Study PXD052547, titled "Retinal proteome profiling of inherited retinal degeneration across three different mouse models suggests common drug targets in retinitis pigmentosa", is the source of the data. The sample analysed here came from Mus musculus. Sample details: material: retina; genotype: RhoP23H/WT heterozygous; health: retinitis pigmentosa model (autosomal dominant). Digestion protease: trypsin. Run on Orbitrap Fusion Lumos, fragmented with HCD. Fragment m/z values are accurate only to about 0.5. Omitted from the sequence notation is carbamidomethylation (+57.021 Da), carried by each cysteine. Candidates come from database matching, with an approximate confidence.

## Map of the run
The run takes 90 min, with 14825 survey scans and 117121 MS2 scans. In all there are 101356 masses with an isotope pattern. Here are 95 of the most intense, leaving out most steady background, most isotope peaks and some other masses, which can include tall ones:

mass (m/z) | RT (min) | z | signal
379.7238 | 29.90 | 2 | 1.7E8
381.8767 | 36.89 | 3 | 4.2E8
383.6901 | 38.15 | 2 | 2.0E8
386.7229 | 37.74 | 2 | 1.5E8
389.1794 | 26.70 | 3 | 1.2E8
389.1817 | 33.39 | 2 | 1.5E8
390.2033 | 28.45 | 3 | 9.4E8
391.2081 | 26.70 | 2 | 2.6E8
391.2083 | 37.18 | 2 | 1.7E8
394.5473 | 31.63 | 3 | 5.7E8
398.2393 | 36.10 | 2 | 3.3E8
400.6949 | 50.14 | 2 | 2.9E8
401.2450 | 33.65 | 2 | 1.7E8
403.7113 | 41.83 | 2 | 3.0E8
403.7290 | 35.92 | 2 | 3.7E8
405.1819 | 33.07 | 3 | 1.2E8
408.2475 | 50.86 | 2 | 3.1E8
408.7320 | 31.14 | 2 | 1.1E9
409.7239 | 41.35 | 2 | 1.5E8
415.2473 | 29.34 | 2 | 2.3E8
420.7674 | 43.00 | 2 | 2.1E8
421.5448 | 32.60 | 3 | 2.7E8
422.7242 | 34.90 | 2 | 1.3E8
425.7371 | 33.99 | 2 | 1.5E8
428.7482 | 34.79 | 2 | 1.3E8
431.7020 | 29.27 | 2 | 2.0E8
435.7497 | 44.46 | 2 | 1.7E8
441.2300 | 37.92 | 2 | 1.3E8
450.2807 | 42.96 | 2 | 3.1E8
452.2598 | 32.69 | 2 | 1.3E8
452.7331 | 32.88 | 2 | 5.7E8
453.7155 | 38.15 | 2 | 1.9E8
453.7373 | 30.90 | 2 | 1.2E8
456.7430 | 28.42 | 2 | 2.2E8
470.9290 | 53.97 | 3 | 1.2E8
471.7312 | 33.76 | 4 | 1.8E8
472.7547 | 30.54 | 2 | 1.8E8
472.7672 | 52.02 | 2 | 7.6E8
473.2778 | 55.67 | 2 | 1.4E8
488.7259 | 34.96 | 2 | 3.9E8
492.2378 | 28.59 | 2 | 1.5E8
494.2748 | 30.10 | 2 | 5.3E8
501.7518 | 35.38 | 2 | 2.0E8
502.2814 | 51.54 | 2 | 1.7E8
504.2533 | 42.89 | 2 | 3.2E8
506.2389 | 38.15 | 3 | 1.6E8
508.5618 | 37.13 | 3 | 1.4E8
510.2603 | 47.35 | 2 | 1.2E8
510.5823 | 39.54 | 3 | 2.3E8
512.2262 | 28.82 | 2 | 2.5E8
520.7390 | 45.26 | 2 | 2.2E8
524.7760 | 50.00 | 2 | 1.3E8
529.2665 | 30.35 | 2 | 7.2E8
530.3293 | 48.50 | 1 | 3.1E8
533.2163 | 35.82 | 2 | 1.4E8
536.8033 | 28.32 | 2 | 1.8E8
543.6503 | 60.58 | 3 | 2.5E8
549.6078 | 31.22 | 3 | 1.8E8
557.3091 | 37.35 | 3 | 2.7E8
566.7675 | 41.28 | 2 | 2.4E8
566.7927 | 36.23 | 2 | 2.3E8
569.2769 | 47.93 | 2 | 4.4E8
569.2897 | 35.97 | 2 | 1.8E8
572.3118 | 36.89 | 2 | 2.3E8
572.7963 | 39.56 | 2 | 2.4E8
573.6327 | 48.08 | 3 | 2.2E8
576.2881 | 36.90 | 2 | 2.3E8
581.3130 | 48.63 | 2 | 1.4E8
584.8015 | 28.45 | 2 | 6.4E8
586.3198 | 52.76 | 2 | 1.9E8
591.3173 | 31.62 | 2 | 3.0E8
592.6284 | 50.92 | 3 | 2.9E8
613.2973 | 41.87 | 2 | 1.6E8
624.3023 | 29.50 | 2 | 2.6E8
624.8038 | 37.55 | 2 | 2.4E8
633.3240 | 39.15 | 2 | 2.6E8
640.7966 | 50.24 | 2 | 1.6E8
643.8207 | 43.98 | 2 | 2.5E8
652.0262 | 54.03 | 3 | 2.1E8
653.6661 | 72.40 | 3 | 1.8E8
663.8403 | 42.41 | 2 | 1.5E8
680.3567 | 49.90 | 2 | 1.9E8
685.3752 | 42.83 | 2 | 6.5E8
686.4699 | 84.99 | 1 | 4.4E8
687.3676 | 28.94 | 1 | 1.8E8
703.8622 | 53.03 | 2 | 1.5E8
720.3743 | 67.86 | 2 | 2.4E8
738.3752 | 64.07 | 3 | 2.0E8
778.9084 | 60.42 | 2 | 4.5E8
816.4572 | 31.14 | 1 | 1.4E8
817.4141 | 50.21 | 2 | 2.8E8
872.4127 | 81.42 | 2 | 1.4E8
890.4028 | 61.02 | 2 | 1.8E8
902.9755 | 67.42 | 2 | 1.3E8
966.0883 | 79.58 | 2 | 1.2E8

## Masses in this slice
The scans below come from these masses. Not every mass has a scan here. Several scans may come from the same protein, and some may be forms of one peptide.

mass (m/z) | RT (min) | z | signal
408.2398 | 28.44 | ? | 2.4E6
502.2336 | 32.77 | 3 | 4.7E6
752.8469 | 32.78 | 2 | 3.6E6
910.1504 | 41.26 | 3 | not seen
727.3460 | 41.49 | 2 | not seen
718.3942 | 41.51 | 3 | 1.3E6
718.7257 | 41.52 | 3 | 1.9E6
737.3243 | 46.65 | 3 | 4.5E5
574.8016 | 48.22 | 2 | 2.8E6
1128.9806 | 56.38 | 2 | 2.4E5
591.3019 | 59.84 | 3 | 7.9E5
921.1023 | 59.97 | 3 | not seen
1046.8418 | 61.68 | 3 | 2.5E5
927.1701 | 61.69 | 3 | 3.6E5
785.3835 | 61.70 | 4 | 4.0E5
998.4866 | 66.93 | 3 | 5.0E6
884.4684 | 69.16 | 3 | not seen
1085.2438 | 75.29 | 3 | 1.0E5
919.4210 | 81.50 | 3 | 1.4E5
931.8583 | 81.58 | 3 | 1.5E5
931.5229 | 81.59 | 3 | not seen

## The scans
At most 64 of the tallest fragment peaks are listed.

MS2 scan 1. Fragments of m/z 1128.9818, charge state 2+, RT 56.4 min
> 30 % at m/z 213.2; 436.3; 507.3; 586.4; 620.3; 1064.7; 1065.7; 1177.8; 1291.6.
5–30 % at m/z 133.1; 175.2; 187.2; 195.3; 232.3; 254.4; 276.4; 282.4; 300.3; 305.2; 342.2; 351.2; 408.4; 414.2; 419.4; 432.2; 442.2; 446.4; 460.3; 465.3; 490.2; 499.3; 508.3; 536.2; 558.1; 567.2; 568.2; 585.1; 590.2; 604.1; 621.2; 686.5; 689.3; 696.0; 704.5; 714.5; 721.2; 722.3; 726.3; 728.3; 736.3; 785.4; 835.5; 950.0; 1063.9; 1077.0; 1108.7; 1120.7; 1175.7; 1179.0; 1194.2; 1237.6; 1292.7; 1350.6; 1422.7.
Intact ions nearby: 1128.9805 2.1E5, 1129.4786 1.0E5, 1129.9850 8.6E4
Peak labels: 175.2 -> y1, 187.2 -> b2, 276.4 -> y2, 282.4 -> b3-H2O, 300.3 -> b3, 432.2 -> a4, 436.3 -> y3, 442.2 -> b4-H2O, 460.3 -> b4, 490.2 -> y4-NH3, 499.3 -> b5-H2O, 507.3 -> y4, 508.3 -> y4 isotope, 586.4 -> b6-H2O, 604.1 -> b6, 620.3 -> y5, 704.5 -> y6-NH3, 721.2 -> y6, 736.3 -> a7, 835.5 -> b8, 1064.7 -> y10, 1065.7 -> y10 isotope, 1177.8 -> y11, 1291.6 -> y12, 1292.7 -> y12 isotope, 1422.7 -> y13
Matches: {"EGICGSCAMNINGGN[Deamidated]TLACTR": "50%", "EGICGSCAMNIN[Deamidated]GGNTLACTR": "45%"}
The fragments leave the site open.
Source protein: Succinate dehydrogenase [ubiquinone] iron-sulfur subunit, mitochondrial (Sdhb, Q9CQA3)

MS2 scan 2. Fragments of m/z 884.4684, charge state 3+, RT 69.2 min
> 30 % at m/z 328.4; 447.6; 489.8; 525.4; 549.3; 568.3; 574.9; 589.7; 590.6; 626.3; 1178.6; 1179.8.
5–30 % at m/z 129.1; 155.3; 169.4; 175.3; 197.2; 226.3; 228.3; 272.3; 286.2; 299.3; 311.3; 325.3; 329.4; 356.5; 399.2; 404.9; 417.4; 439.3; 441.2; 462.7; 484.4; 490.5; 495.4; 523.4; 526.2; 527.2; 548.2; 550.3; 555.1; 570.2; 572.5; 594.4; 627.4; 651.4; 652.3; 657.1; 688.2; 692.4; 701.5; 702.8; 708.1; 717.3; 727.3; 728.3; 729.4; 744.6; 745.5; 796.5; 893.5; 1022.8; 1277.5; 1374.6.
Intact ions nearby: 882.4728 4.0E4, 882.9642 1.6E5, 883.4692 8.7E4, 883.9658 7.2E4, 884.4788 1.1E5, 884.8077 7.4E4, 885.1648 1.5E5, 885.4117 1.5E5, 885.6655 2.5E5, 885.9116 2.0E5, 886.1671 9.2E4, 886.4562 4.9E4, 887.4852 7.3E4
Peak labels: 175.3 -> y1, 272.3 -> y2, 299.3 -> b3, 447.6 -> y8++, 484.4 -> b6, 489.8 -> b12++, 525.4 -> b13++, 555.1 -> b7, 568.3 -> y5, 574.9 -> b14++, 589.7 -> y11++, 626.3 -> b8, 627.4 -> b8 isotope, 796.5 -> y7, 893.5 -> y8, 1178.6 -> y11, 1277.5 -> y12, 1374.6 -> y13
Matches: {"AVQGGAAAPVVGAVQPVPGMPPMPQAPR via the M+1 peak": "80%", "AVQGGAAAPVVGAVQ[Deamidated]PVPGMPPMPQAPR": "10%"}
A deamidated peptide is hard to tell from a heavier isotope of the unmodified one.
Source protein: U1 small nuclear ribonucleoprotein A (Snrpa, Q62189)

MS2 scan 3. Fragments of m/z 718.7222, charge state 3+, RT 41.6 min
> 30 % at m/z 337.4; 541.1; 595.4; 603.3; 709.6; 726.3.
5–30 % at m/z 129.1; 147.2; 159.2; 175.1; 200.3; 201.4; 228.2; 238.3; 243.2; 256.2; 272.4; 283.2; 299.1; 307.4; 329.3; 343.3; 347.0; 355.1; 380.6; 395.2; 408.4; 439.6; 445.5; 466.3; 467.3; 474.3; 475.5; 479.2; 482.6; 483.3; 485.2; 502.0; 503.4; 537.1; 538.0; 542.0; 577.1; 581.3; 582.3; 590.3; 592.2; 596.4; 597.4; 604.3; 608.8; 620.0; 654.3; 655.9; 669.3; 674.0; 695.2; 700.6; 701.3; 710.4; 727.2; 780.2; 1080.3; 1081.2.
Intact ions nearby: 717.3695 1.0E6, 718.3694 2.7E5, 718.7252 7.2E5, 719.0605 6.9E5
Peak labels: 129.1 -> a1, 175.1 -> y1, 228.2 -> b2, 272.4 -> y2, 343.3 -> y3, 347.0 -> b7++, 395.2 -> b8++, 466.3 -> b10++, 485.2 -> y5, 502.0 -> b11++, 541.1 -> y12++, 582.3 -> y6, 595.4 -> b6, 596.4 -> b6 isotope, 669.3 -> y7, 726.3 -> y8, 727.2 -> y8 isotope, 780.2 -> y18++
Matches: {"RAPAAQPPAAAAPSAVGSPAAAPR via the M+1 peak": "85%"}
Source protein: Coiled-coil-helix-coiled-coil-helix domain-containing protein 2 (Chchd2, Q9D1L0)

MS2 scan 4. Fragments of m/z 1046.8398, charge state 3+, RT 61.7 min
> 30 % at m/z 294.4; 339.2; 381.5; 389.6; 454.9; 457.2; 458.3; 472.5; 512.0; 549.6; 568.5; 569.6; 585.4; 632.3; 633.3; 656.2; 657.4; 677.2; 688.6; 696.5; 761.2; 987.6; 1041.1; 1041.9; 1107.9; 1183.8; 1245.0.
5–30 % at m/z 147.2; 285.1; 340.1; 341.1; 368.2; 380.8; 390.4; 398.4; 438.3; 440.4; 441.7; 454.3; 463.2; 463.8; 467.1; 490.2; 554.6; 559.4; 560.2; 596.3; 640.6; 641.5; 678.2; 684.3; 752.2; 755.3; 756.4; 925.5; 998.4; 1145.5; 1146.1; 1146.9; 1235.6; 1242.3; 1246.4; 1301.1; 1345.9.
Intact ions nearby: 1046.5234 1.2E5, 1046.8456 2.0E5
Peak labels: 147.2 -> y1, 294.4 -> y2, 339.2 -> b6++, 440.4 -> y3-NH3, 457.2 -> y3, 512.0 -> b9++, 549.6 -> b5, 568.5 -> b10++, 585.4 -> y4, 632.3 -> b17+++ or b11++, 656.2 -> y5, 657.4 -> y5 isotope, 696.5 -> b12++, 752.2 -> b13-H2O++, 755.3 -> y6, 761.2 -> b13++, 925.5 -> b8, 1145.5 -> y9, 1245.0 -> y10, 1345.9 -> y11
Matches: {"RPASHQTFPLQQESGQTVECTVAQYFK via the M+1 peak": "45%", "RPASHQTFPLQQESGQ[Deamidated]TVECTVAQYFK": "20%", "RPASHQTFPLQQ[Deamidated]ESGQTVECTVAQYFK": "20%"}
Source protein: Protein argonaute-2 (Ago2, Q8CJG0)

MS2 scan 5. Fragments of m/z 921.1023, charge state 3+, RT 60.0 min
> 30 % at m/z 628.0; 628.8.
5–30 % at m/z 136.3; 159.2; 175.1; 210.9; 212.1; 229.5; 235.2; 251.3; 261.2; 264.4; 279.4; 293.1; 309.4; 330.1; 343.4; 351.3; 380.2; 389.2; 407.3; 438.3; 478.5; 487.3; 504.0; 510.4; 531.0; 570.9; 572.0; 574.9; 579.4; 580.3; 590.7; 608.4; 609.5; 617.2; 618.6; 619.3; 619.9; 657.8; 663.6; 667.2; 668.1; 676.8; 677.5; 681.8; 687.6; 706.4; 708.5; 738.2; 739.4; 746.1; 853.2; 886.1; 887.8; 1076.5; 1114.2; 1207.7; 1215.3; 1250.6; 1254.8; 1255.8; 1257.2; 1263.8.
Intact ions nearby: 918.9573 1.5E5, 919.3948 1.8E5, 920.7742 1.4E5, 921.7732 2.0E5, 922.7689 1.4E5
Peak labels: 136.3 -> imm(Y), 175.1 -> y1, 235.2 -> a2, 438.3 -> y7++, 531.0 -> y9++, 579.4 -> y10++, 609.5 -> y5, 628.0 -> y11++, 677.5 -> y12++, 738.2 -> y6 or b6, 1254.8 -> y11
Matches: {"VYSPYQDYYEVVPPNAHEATYVR via the M+1 peak": "70%", "VYSPYQ[Deamidated]DYYEVVPPNAHEATYVR": "15%"}
A deamidated peptide is hard to tell from a heavier isotope of the unmodified one.
Source protein: Pleckstrin homology domain-containing family B member 1 (Plekhb1, Q9QYE9), if the peptide is right

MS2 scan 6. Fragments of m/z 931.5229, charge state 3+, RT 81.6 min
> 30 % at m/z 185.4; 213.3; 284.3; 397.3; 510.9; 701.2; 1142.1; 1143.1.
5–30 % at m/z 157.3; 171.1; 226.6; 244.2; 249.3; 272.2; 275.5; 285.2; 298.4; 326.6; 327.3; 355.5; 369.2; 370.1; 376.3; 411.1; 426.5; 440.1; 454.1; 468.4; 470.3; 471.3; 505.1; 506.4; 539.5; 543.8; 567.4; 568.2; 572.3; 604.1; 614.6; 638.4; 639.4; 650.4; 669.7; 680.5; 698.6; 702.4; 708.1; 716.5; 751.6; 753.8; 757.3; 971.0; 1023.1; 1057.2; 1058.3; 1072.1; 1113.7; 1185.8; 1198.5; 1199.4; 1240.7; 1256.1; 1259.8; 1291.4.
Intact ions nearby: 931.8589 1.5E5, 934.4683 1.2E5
Peak labels: 185.4 -> a2, 213.3 -> b2, 284.3 -> b3, 376.3 -> y3, 397.3 -> b4, 505.1 -> y4, 539.5 -> a6, 567.4 -> b6, 568.2 -> b6 isotope, 680.5 -> b7, 701.2 -> y6, 708.1 -> y12++, 751.6 -> b8, 757.3 -> y13++, 971.0 -> y18++, 1057.2 -> y20++, 1113.7 -> y21++, 1142.1 -> y22++, 1185.8 -> y10, 1259.8 -> b25++
Matches: {"VIALIGIATAADGLVTQYHALPVETQK": "99%"}
Source protein: Palmitoyl-protein thioesterase ABHD10, mitochondrial (Abhd10, Q6PE15)

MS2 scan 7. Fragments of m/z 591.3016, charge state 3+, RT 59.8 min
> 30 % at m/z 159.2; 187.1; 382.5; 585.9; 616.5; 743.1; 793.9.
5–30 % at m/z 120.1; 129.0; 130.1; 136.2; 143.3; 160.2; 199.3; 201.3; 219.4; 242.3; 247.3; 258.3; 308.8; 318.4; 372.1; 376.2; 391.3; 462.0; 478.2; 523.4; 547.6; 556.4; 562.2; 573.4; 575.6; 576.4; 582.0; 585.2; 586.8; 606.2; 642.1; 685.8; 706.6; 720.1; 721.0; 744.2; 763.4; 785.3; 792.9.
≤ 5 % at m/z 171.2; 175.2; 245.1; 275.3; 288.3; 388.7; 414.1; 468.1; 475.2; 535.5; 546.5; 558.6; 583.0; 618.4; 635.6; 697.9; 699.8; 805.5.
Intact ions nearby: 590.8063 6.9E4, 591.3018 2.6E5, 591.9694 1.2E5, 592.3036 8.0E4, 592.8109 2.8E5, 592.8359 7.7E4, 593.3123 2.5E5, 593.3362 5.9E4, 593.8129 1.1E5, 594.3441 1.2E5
Peak labels: 120.1 -> imm(F), 136.2 -> imm(Y), 159.2 -> a2, 187.1 -> b2, 275.3 -> y2, 535.5 -> y4, 585.2 -> y9++ or b6-H2O, 606.2 -> y5, 642.1 -> y10++, 685.8 -> y11++, 743.1 -> y12++, 793.9 -> y13++
Matches: {"SVTDSIRDEYAFLQK": "85%"}

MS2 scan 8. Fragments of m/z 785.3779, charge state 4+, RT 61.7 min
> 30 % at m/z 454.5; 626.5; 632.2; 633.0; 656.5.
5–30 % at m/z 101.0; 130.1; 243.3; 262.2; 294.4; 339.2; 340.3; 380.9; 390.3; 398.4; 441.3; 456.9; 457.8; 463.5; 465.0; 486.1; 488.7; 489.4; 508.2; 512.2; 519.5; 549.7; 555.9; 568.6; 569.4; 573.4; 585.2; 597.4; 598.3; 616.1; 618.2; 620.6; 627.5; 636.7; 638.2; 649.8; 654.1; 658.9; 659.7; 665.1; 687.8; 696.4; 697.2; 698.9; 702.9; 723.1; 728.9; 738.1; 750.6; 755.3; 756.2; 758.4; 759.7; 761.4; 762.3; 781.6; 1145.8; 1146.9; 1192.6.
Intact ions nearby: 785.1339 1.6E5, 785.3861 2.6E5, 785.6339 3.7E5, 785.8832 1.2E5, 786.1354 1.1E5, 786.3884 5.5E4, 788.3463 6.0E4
Peak labels: 294.4 -> y2, 390.3 -> b7++, 656.5 -> y5, 761.4 -> b13++ or b7-H2O, 1145.8 -> y9, 1146.9 -> y9 isotope, 1192.6 -> b21++
Matches: {"RPASHQ[Deamidated]TFPLQQESGQTVECTVAQYFK": "60%", "RPASHQTFPLQQ[Deamidated]ESGQTVECTVAQYFK": "10%", "RPASHQTFPLQ[Deamidated]QESGQTVECTVAQYFK": "10%", "RPASHQTFPLQQESGQ[Deamidated]TVECTVAQYFK": "5%"}
The fragments leave the site open.
Source protein: Protein argonaute-2 (Ago2, Q8CJG0)

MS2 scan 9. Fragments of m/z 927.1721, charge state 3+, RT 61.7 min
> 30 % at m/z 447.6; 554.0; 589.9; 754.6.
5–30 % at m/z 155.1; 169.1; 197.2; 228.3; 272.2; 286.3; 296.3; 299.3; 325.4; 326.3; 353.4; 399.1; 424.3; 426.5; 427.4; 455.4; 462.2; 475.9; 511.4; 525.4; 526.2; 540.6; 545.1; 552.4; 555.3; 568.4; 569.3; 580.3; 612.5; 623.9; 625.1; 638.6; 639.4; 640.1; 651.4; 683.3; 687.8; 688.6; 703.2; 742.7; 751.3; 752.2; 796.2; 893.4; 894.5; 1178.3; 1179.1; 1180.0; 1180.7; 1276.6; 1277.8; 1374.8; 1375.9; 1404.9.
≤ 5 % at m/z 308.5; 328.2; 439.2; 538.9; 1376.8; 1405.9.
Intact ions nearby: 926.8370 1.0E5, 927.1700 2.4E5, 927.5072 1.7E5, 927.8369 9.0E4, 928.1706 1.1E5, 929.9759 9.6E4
Peak labels: 272.2 -> y2, 299.3 -> b3, 325.4 -> y3-H2O, 426.5 -> b10++, 427.4 -> b4, 447.6 -> y8++, 475.9 -> b11++, 525.4 -> b12++, 554.0 -> b13++, 568.4 -> y5, 569.3 -> y5 isotope, 612.5 -> b7, 703.2 -> b16++, 742.7 -> b17-H2O++, 754.6 -> b9, 893.4 -> y8, 1277.8 -> y12, 1374.8 -> y13, 1404.9 -> b16, 1405.9 -> b16 isotope
Matches: {"KAVQGGAAAPVVGAVQPVPGMPPMPQAPR via the M+1 peak": "90%"}
Source protein: U1 small nuclear ribonucleoprotein A (Snrpa, Q62189)

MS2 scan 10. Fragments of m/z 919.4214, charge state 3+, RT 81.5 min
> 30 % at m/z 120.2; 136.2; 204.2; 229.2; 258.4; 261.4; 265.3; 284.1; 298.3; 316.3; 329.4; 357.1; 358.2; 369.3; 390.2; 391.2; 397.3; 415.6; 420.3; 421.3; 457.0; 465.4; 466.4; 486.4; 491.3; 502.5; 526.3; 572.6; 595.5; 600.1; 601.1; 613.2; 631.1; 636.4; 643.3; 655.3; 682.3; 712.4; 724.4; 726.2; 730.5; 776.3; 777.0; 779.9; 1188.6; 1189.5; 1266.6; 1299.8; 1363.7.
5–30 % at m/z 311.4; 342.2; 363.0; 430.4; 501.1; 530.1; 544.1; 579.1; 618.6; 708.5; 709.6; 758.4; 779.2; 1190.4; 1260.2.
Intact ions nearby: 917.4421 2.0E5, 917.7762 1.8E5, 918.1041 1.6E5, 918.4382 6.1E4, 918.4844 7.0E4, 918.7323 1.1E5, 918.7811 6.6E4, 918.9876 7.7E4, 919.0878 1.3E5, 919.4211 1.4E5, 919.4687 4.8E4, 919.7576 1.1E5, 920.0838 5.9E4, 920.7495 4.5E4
Peak labels: 120.2 -> imm(F), 136.2 -> imm(Y), 204.2 -> y2, 229.2 -> b2, 316.3 -> b3, 397.3 -> b4-H2O, 420.3 -> y4, 491.3 -> y5, 526.3 -> b5-H2O, 712.4 -> b7-H2O, 730.5 -> b7, 1188.6 -> y10, 1189.5 -> y10 isotope
Matches: {"LDSVESVLPYEYTAFDFCQASEGK via the M+1 peak": "90%"}
Source protein: Transmembrane 9 superfamily member 2 (Tm9sf2, P58021)

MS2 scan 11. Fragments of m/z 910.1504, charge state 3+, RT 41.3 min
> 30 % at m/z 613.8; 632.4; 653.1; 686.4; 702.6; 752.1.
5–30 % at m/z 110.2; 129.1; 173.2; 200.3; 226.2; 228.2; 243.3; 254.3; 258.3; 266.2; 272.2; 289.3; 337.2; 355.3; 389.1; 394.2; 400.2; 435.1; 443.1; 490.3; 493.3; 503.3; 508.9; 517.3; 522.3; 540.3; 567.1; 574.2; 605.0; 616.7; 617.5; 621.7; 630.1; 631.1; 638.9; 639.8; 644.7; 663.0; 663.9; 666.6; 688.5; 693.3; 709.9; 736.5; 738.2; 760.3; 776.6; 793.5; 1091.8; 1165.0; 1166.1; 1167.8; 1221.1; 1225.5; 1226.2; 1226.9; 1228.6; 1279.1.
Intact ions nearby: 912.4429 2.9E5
Peak labels: 110.2 -> imm(H), 129.1 -> y1-H2O, 173.2 -> b2, 254.3 -> b3-H2O, 258.3 -> y2-NH3, 272.2 -> b3, 389.1 -> y3, 400.2 -> b4, 490.3 -> y4, 613.8 -> y11++ or b17-H2O+++, 638.9 -> b18+++, 653.1 -> b12++, 663.0 -> y12++, 686.4 -> y6, 693.3 -> b13-H2O++, 702.6 -> b13++, 752.1 -> b14++, 793.5 -> b8, 1165.0 -> y21++, 1167.8 -> b11, 1225.5 -> y11, 1226.9 -> b23++, 1228.6 -> y22++
Matches: {"ATVQGAQHVFQHVVPQEGKPVTNQK via the M+1 peak": "90%"}
Source protein: Bleomycin hydrolase (Blmh, Q8R016)

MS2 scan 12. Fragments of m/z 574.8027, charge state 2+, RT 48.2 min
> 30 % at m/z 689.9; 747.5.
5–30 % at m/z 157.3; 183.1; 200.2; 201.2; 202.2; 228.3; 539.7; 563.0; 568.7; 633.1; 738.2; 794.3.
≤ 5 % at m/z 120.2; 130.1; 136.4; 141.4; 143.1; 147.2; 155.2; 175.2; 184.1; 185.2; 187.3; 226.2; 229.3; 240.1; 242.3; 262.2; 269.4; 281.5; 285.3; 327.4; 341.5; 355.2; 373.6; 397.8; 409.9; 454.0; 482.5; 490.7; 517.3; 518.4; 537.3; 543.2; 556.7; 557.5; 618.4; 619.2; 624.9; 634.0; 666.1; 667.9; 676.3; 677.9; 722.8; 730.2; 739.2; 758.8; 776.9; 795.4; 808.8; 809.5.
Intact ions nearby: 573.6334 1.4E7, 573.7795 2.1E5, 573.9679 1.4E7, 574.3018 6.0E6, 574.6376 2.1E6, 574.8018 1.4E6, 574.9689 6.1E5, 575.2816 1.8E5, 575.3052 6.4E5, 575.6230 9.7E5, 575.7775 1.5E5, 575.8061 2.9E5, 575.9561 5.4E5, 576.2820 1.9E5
Peak labels: 120.2 -> imm(F), 130.1 -> y1-NH3, 147.2 -> y1, 157.3 -> a2, 185.2 -> b2, 242.3 -> b3, 397.8 -> y6++, 537.3 -> y4, 794.3 -> y6, 795.4 -> y6 isotope
Matches: {"LAGIQEFQDK": "90%"}
Source protein: Synaptojanin-1 (Synj1, Q8CHC4)

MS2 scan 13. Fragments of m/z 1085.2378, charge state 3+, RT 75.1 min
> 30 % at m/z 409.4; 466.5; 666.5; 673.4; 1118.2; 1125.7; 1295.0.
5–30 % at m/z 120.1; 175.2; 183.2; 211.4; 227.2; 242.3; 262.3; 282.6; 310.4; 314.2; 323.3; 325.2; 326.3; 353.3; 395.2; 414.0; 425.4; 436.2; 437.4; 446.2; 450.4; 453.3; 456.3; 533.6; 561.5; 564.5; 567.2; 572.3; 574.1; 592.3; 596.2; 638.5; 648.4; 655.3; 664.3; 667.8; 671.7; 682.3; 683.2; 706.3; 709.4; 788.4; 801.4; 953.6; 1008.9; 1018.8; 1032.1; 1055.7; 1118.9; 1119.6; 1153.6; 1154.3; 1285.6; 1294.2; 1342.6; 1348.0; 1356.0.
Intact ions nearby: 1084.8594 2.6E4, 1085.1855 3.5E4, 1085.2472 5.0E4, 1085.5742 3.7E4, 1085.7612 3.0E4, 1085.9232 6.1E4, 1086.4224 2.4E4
Peak labels: 175.2 -> y1, 242.3 -> b2, 466.5 -> y4, 567.2 -> b5, 638.5 -> a6, 648.4 -> b6-H2O, 666.5 -> b6, 673.4 -> y6-H2O, 788.4 -> y7, 953.6 -> y18++, 1118.2 -> y21++ or b22++, 1153.6 -> y22++, 1294.2 -> y25++, 1342.6 -> y12, 1348.0 -> b13
Matches: {"LQDPLVPIAAPTMPPSGPQPNLETPPQPPPR via the M+1 peak": "50%"}
Source protein: Synaptojanin-1 (Synj1, Q8CHC4), if the peptide is right

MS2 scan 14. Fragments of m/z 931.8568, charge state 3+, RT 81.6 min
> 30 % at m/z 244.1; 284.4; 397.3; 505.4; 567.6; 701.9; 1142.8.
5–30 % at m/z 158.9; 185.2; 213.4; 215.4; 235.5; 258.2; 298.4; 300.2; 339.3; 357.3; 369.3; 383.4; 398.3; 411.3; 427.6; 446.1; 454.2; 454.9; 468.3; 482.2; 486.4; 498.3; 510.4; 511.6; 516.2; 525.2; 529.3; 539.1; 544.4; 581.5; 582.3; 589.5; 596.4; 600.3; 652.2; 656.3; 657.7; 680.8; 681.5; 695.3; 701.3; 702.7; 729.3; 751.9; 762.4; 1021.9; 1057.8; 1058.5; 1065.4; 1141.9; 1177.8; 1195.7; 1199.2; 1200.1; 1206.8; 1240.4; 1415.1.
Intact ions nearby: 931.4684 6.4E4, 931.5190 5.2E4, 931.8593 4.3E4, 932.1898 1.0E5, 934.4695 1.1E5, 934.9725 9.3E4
Peak labels: 185.2 -> a2, 213.4 -> b2, 258.2 -> y2-NH3, 284.4 -> b3, 397.3 -> b4, 398.3 -> b4 isotope, 505.4 -> y4, 510.4 -> b5, 567.6 -> b6, 657.7 -> y11++, 680.8 -> b7, 701.9 -> y6, 702.7 -> y6 isotope, 1021.9 -> y19++, 1415.1 -> y12
Matches: {"VIALIGIATAADGLVTQYHALPVETQK via the M+1 peak": "45%", "VIALIGIATAADGLVTQ[Deamidated]YHALPVETQK": "30%"}
A deamidated peptide is hard to tell from a heavier isotope of the unmodified one.
Source protein: Palmitoyl-protein thioesterase ABHD10, mitochondrial (Abhd10, Q6PE15), if the peptide is right

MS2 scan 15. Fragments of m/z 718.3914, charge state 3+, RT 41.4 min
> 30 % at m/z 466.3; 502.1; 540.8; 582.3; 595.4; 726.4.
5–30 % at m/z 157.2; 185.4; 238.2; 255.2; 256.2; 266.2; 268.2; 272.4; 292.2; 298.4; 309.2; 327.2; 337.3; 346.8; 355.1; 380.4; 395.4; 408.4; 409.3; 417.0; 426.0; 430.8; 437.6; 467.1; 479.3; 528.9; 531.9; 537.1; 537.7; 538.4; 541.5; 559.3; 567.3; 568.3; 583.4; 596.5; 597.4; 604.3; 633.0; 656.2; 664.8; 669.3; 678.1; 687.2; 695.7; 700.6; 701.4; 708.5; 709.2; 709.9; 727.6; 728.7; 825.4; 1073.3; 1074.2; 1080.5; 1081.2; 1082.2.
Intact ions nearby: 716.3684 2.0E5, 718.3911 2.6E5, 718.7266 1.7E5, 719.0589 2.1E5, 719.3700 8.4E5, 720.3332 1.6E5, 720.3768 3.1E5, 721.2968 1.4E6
Peak labels: 346.8 -> b7++, 395.4 -> b8++, 430.8 -> b9++, 466.3 -> b10++, 502.1 -> b11++, 531.9 -> y12-H2O++, 537.1 -> b12++, 540.8 -> y12++, 567.3 -> y13-H2O++ or a6, 582.3 -> y6, 583.4 -> y6 isotope, 595.4 -> b6, 596.5 -> b6 isotope, 664.8 -> b15++, 669.3 -> y7, 726.4 -> y8, 825.4 -> y9, 1080.5 -> y12
Matches: {"RAPAAQPPAAAAPSAVGSPAAAPR": "99%"}
Source protein: Coiled-coil-helix-coiled-coil-helix domain-containing protein 2 (Chchd2, Q9D1L0)

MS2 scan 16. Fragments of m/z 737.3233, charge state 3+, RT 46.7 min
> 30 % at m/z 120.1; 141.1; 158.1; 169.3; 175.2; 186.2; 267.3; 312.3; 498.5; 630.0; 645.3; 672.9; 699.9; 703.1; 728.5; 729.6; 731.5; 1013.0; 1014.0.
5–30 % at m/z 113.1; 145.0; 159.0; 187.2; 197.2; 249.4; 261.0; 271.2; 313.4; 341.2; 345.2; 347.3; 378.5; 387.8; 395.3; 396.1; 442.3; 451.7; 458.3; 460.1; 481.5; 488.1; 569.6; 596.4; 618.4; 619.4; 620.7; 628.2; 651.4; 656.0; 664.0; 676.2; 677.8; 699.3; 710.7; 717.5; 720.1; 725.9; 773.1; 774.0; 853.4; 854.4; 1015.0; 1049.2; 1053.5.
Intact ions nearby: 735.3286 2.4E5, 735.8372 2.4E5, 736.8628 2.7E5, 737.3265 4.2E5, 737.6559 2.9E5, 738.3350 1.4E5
Peak labels: 175.2 -> y1, 387.8 -> y5++, 395.3 -> b4-NH3, 488.1 -> b9++, 498.5 -> y3, 618.4 -> y10++, 619.4 -> b11++, 628.2 -> y4-NH3, 645.3 -> y4, 731.5 -> precursor-H2O+++, 1049.2 -> y18++
Matches: {"LAQVYQSQGMMGAAEM[Oxidation]CYR": "90%"}
Source protein: Superkiller complex protein 3 (Skic3, F8VPK0)

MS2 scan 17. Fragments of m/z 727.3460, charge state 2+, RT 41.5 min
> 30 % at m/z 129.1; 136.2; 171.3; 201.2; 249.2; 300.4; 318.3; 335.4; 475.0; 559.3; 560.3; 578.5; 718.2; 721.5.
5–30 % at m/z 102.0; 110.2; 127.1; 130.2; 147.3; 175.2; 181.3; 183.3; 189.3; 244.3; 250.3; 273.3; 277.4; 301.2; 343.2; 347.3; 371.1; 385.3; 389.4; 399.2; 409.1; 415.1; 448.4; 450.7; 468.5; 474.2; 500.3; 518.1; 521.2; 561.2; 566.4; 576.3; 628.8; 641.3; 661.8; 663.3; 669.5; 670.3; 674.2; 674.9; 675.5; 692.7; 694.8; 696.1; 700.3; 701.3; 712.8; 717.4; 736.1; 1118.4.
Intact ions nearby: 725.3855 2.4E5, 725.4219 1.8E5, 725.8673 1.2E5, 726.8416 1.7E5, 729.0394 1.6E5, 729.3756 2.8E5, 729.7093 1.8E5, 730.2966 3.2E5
Peak labels: 129.1 -> y1-H2O, 147.3 -> y1, 189.3 -> b2, 318.3 -> b3, 347.3 -> y3, 371.1 -> b4-H2O, 475.0 -> y4, 500.3 -> b5-H2O, 518.1 -> b5, 576.3 -> y5, 700.3 -> b7-H2O, 736.1 -> y6
Matches: {"TSEAESLCTQSLK": "99%"}
Source protein: Superkiller complex protein 3 (Skic3, F8VPK0)

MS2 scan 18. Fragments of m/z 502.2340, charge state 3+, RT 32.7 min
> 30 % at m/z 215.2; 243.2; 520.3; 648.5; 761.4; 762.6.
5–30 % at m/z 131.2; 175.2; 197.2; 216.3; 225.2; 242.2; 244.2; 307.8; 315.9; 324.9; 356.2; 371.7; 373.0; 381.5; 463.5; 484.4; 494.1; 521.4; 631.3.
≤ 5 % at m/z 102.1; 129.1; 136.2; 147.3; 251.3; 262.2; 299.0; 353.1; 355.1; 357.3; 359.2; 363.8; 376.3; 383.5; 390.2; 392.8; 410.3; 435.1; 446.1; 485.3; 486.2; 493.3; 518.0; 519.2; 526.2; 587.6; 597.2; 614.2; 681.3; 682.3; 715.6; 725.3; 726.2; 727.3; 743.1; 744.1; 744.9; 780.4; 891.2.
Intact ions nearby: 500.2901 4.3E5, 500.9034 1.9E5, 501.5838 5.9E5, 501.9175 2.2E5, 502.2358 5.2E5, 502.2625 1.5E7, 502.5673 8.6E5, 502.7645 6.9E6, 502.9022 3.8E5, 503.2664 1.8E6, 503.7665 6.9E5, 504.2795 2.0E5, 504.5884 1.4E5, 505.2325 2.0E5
Peak labels: 136.2 -> imm(Y), 147.3 -> y1, 251.3 -> b2, 373.0 -> y3-NH3, 390.2 -> y3, 526.2 -> b4, 597.2 -> b5, 681.3 -> y5, 725.3 -> b6, 726.2 -> b6 isotope, 780.4 -> y6
Matches: {"HIDCAQVYQNEK": "85%", "QENENELELQMK": "10%"}
The fragments do not clearly separate these candidates.
Source protein: Aldo-keto reductase family 1 member B1 (Akr1b1, P45376)

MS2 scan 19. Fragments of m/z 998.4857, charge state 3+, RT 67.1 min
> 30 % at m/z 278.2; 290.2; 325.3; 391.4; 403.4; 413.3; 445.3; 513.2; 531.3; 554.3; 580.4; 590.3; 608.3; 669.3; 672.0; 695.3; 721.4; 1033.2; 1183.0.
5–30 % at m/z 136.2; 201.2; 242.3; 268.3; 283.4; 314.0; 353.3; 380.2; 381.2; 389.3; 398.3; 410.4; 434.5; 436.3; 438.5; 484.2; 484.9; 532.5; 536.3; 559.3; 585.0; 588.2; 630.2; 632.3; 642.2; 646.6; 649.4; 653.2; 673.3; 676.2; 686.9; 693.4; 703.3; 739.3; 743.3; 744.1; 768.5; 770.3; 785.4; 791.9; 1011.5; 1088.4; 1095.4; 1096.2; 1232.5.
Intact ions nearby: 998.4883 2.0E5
Peak labels: 290.2 -> b2, 403.4 -> b3, 434.5 -> y4, 531.3 -> b4, 532.5 -> b4 isotope, 630.2 -> b5, 669.3 -> b6-H2O, 791.9 -> y14++, 1033.2 -> y19++, 1183.0 -> y22++, 1232.5 -> y23++
Matches: {"CELQVGLQ[Deamidated]PGQAEQLTASDPHWLTTGR": "55%", "CELQVGLQPGQ[Deamidated]AEQLTASDPHWLTTGR": "20%", "CELQVGLQPGQAEQ[Deamidated]LTASDPHWLTTGR": "5%"}
The fragments leave the site open.
Source protein: Damage-control phosphatase ARMT1 (Armt1, A6H630), if the peptide is right

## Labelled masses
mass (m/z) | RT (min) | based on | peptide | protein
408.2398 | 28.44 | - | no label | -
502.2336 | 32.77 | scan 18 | HIDCAQVYQNEK | Akr1b1
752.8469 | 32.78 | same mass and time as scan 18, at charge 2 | HIDCAQVYQNEK | Akr1b1
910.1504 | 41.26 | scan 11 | ATVQGAQHVFQHVVPQEGKPVTNQK via the M+1 peak | Blmh
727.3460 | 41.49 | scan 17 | TSEAESLCTQSLK | Skic3
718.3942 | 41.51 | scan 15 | RAPAAQPPAAAAPSAVGSPAAAPR | Chchd2
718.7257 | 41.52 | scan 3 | RAPAAQPPAAAAPSAVGSPAAAPR via the M+1 peak | Chchd2
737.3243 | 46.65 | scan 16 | LAQVYQSQGMMGAAEM[Oxidation]CYR | Skic3
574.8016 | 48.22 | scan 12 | LAGIQEFQDK | Synj1
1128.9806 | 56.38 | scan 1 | EGICGSCAMNINGGN[Deamidated]TLACTR (site uncertain) | Sdhb
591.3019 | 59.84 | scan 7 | SVTDSIRDEYAFLQK | -
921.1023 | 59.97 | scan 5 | VYSPYQDYYEVVPPNAHEATYVR via the M+1 peak (uncertain) | Plekhb1, if the peptide is right
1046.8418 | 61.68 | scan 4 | RPASHQTFPLQQESGQTVECTVAQYFK via the M+1 peak (modification uncertain) | Ago2
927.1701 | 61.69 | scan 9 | KAVQGGAAAPVVGAVQPVPGMPPMPQAPR via the M+1 peak | Snrpa
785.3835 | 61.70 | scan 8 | RPASHQ[Deamidated]TFPLQQESGQTVECTVAQYFK (site uncertain) | Ago2
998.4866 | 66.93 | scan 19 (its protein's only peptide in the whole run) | CELQVGLQ[Deamidated]PGQAEQLTASDPHWLTTGR (uncertain) | Armt1, if the peptide is right (rests on one peptide)
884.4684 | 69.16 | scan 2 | AVQGGAAAPVVGAVQPVPGMPPMPQAPR via the M+1 peak (uncertain) | Snrpa
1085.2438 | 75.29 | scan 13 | LQDPLVPIAAPTMPPSGPQPNLETPPQPPPR via the M+1 peak (only a guess) | Synj1, if the peptide is right
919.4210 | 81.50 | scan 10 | LDSVESVLPYEYTAFDFCQASEGK via the M+1 peak | Tm9sf2
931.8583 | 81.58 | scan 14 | VIALIGIATAADGLVTQYHALPVETQK via the M+1 peak (only a guess) | Abhd10, if the peptide is right
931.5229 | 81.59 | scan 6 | VIALIGIATAADGLVTQYHALPVETQK | Abhd10

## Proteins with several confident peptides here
- Scans 2 and 9: 2 peptides of U1 small nuclear ribonucleoprotein A (Snrpa, Q62189). These scans cover residues 129-157 of its 287 residues.
- Scans 16 and 17: 2 peptides of Superkiller complex protein 3 (Skic3, F8VPK0). These scans cover residues 1341-1353 and 1405-1423 of its 1563 residues.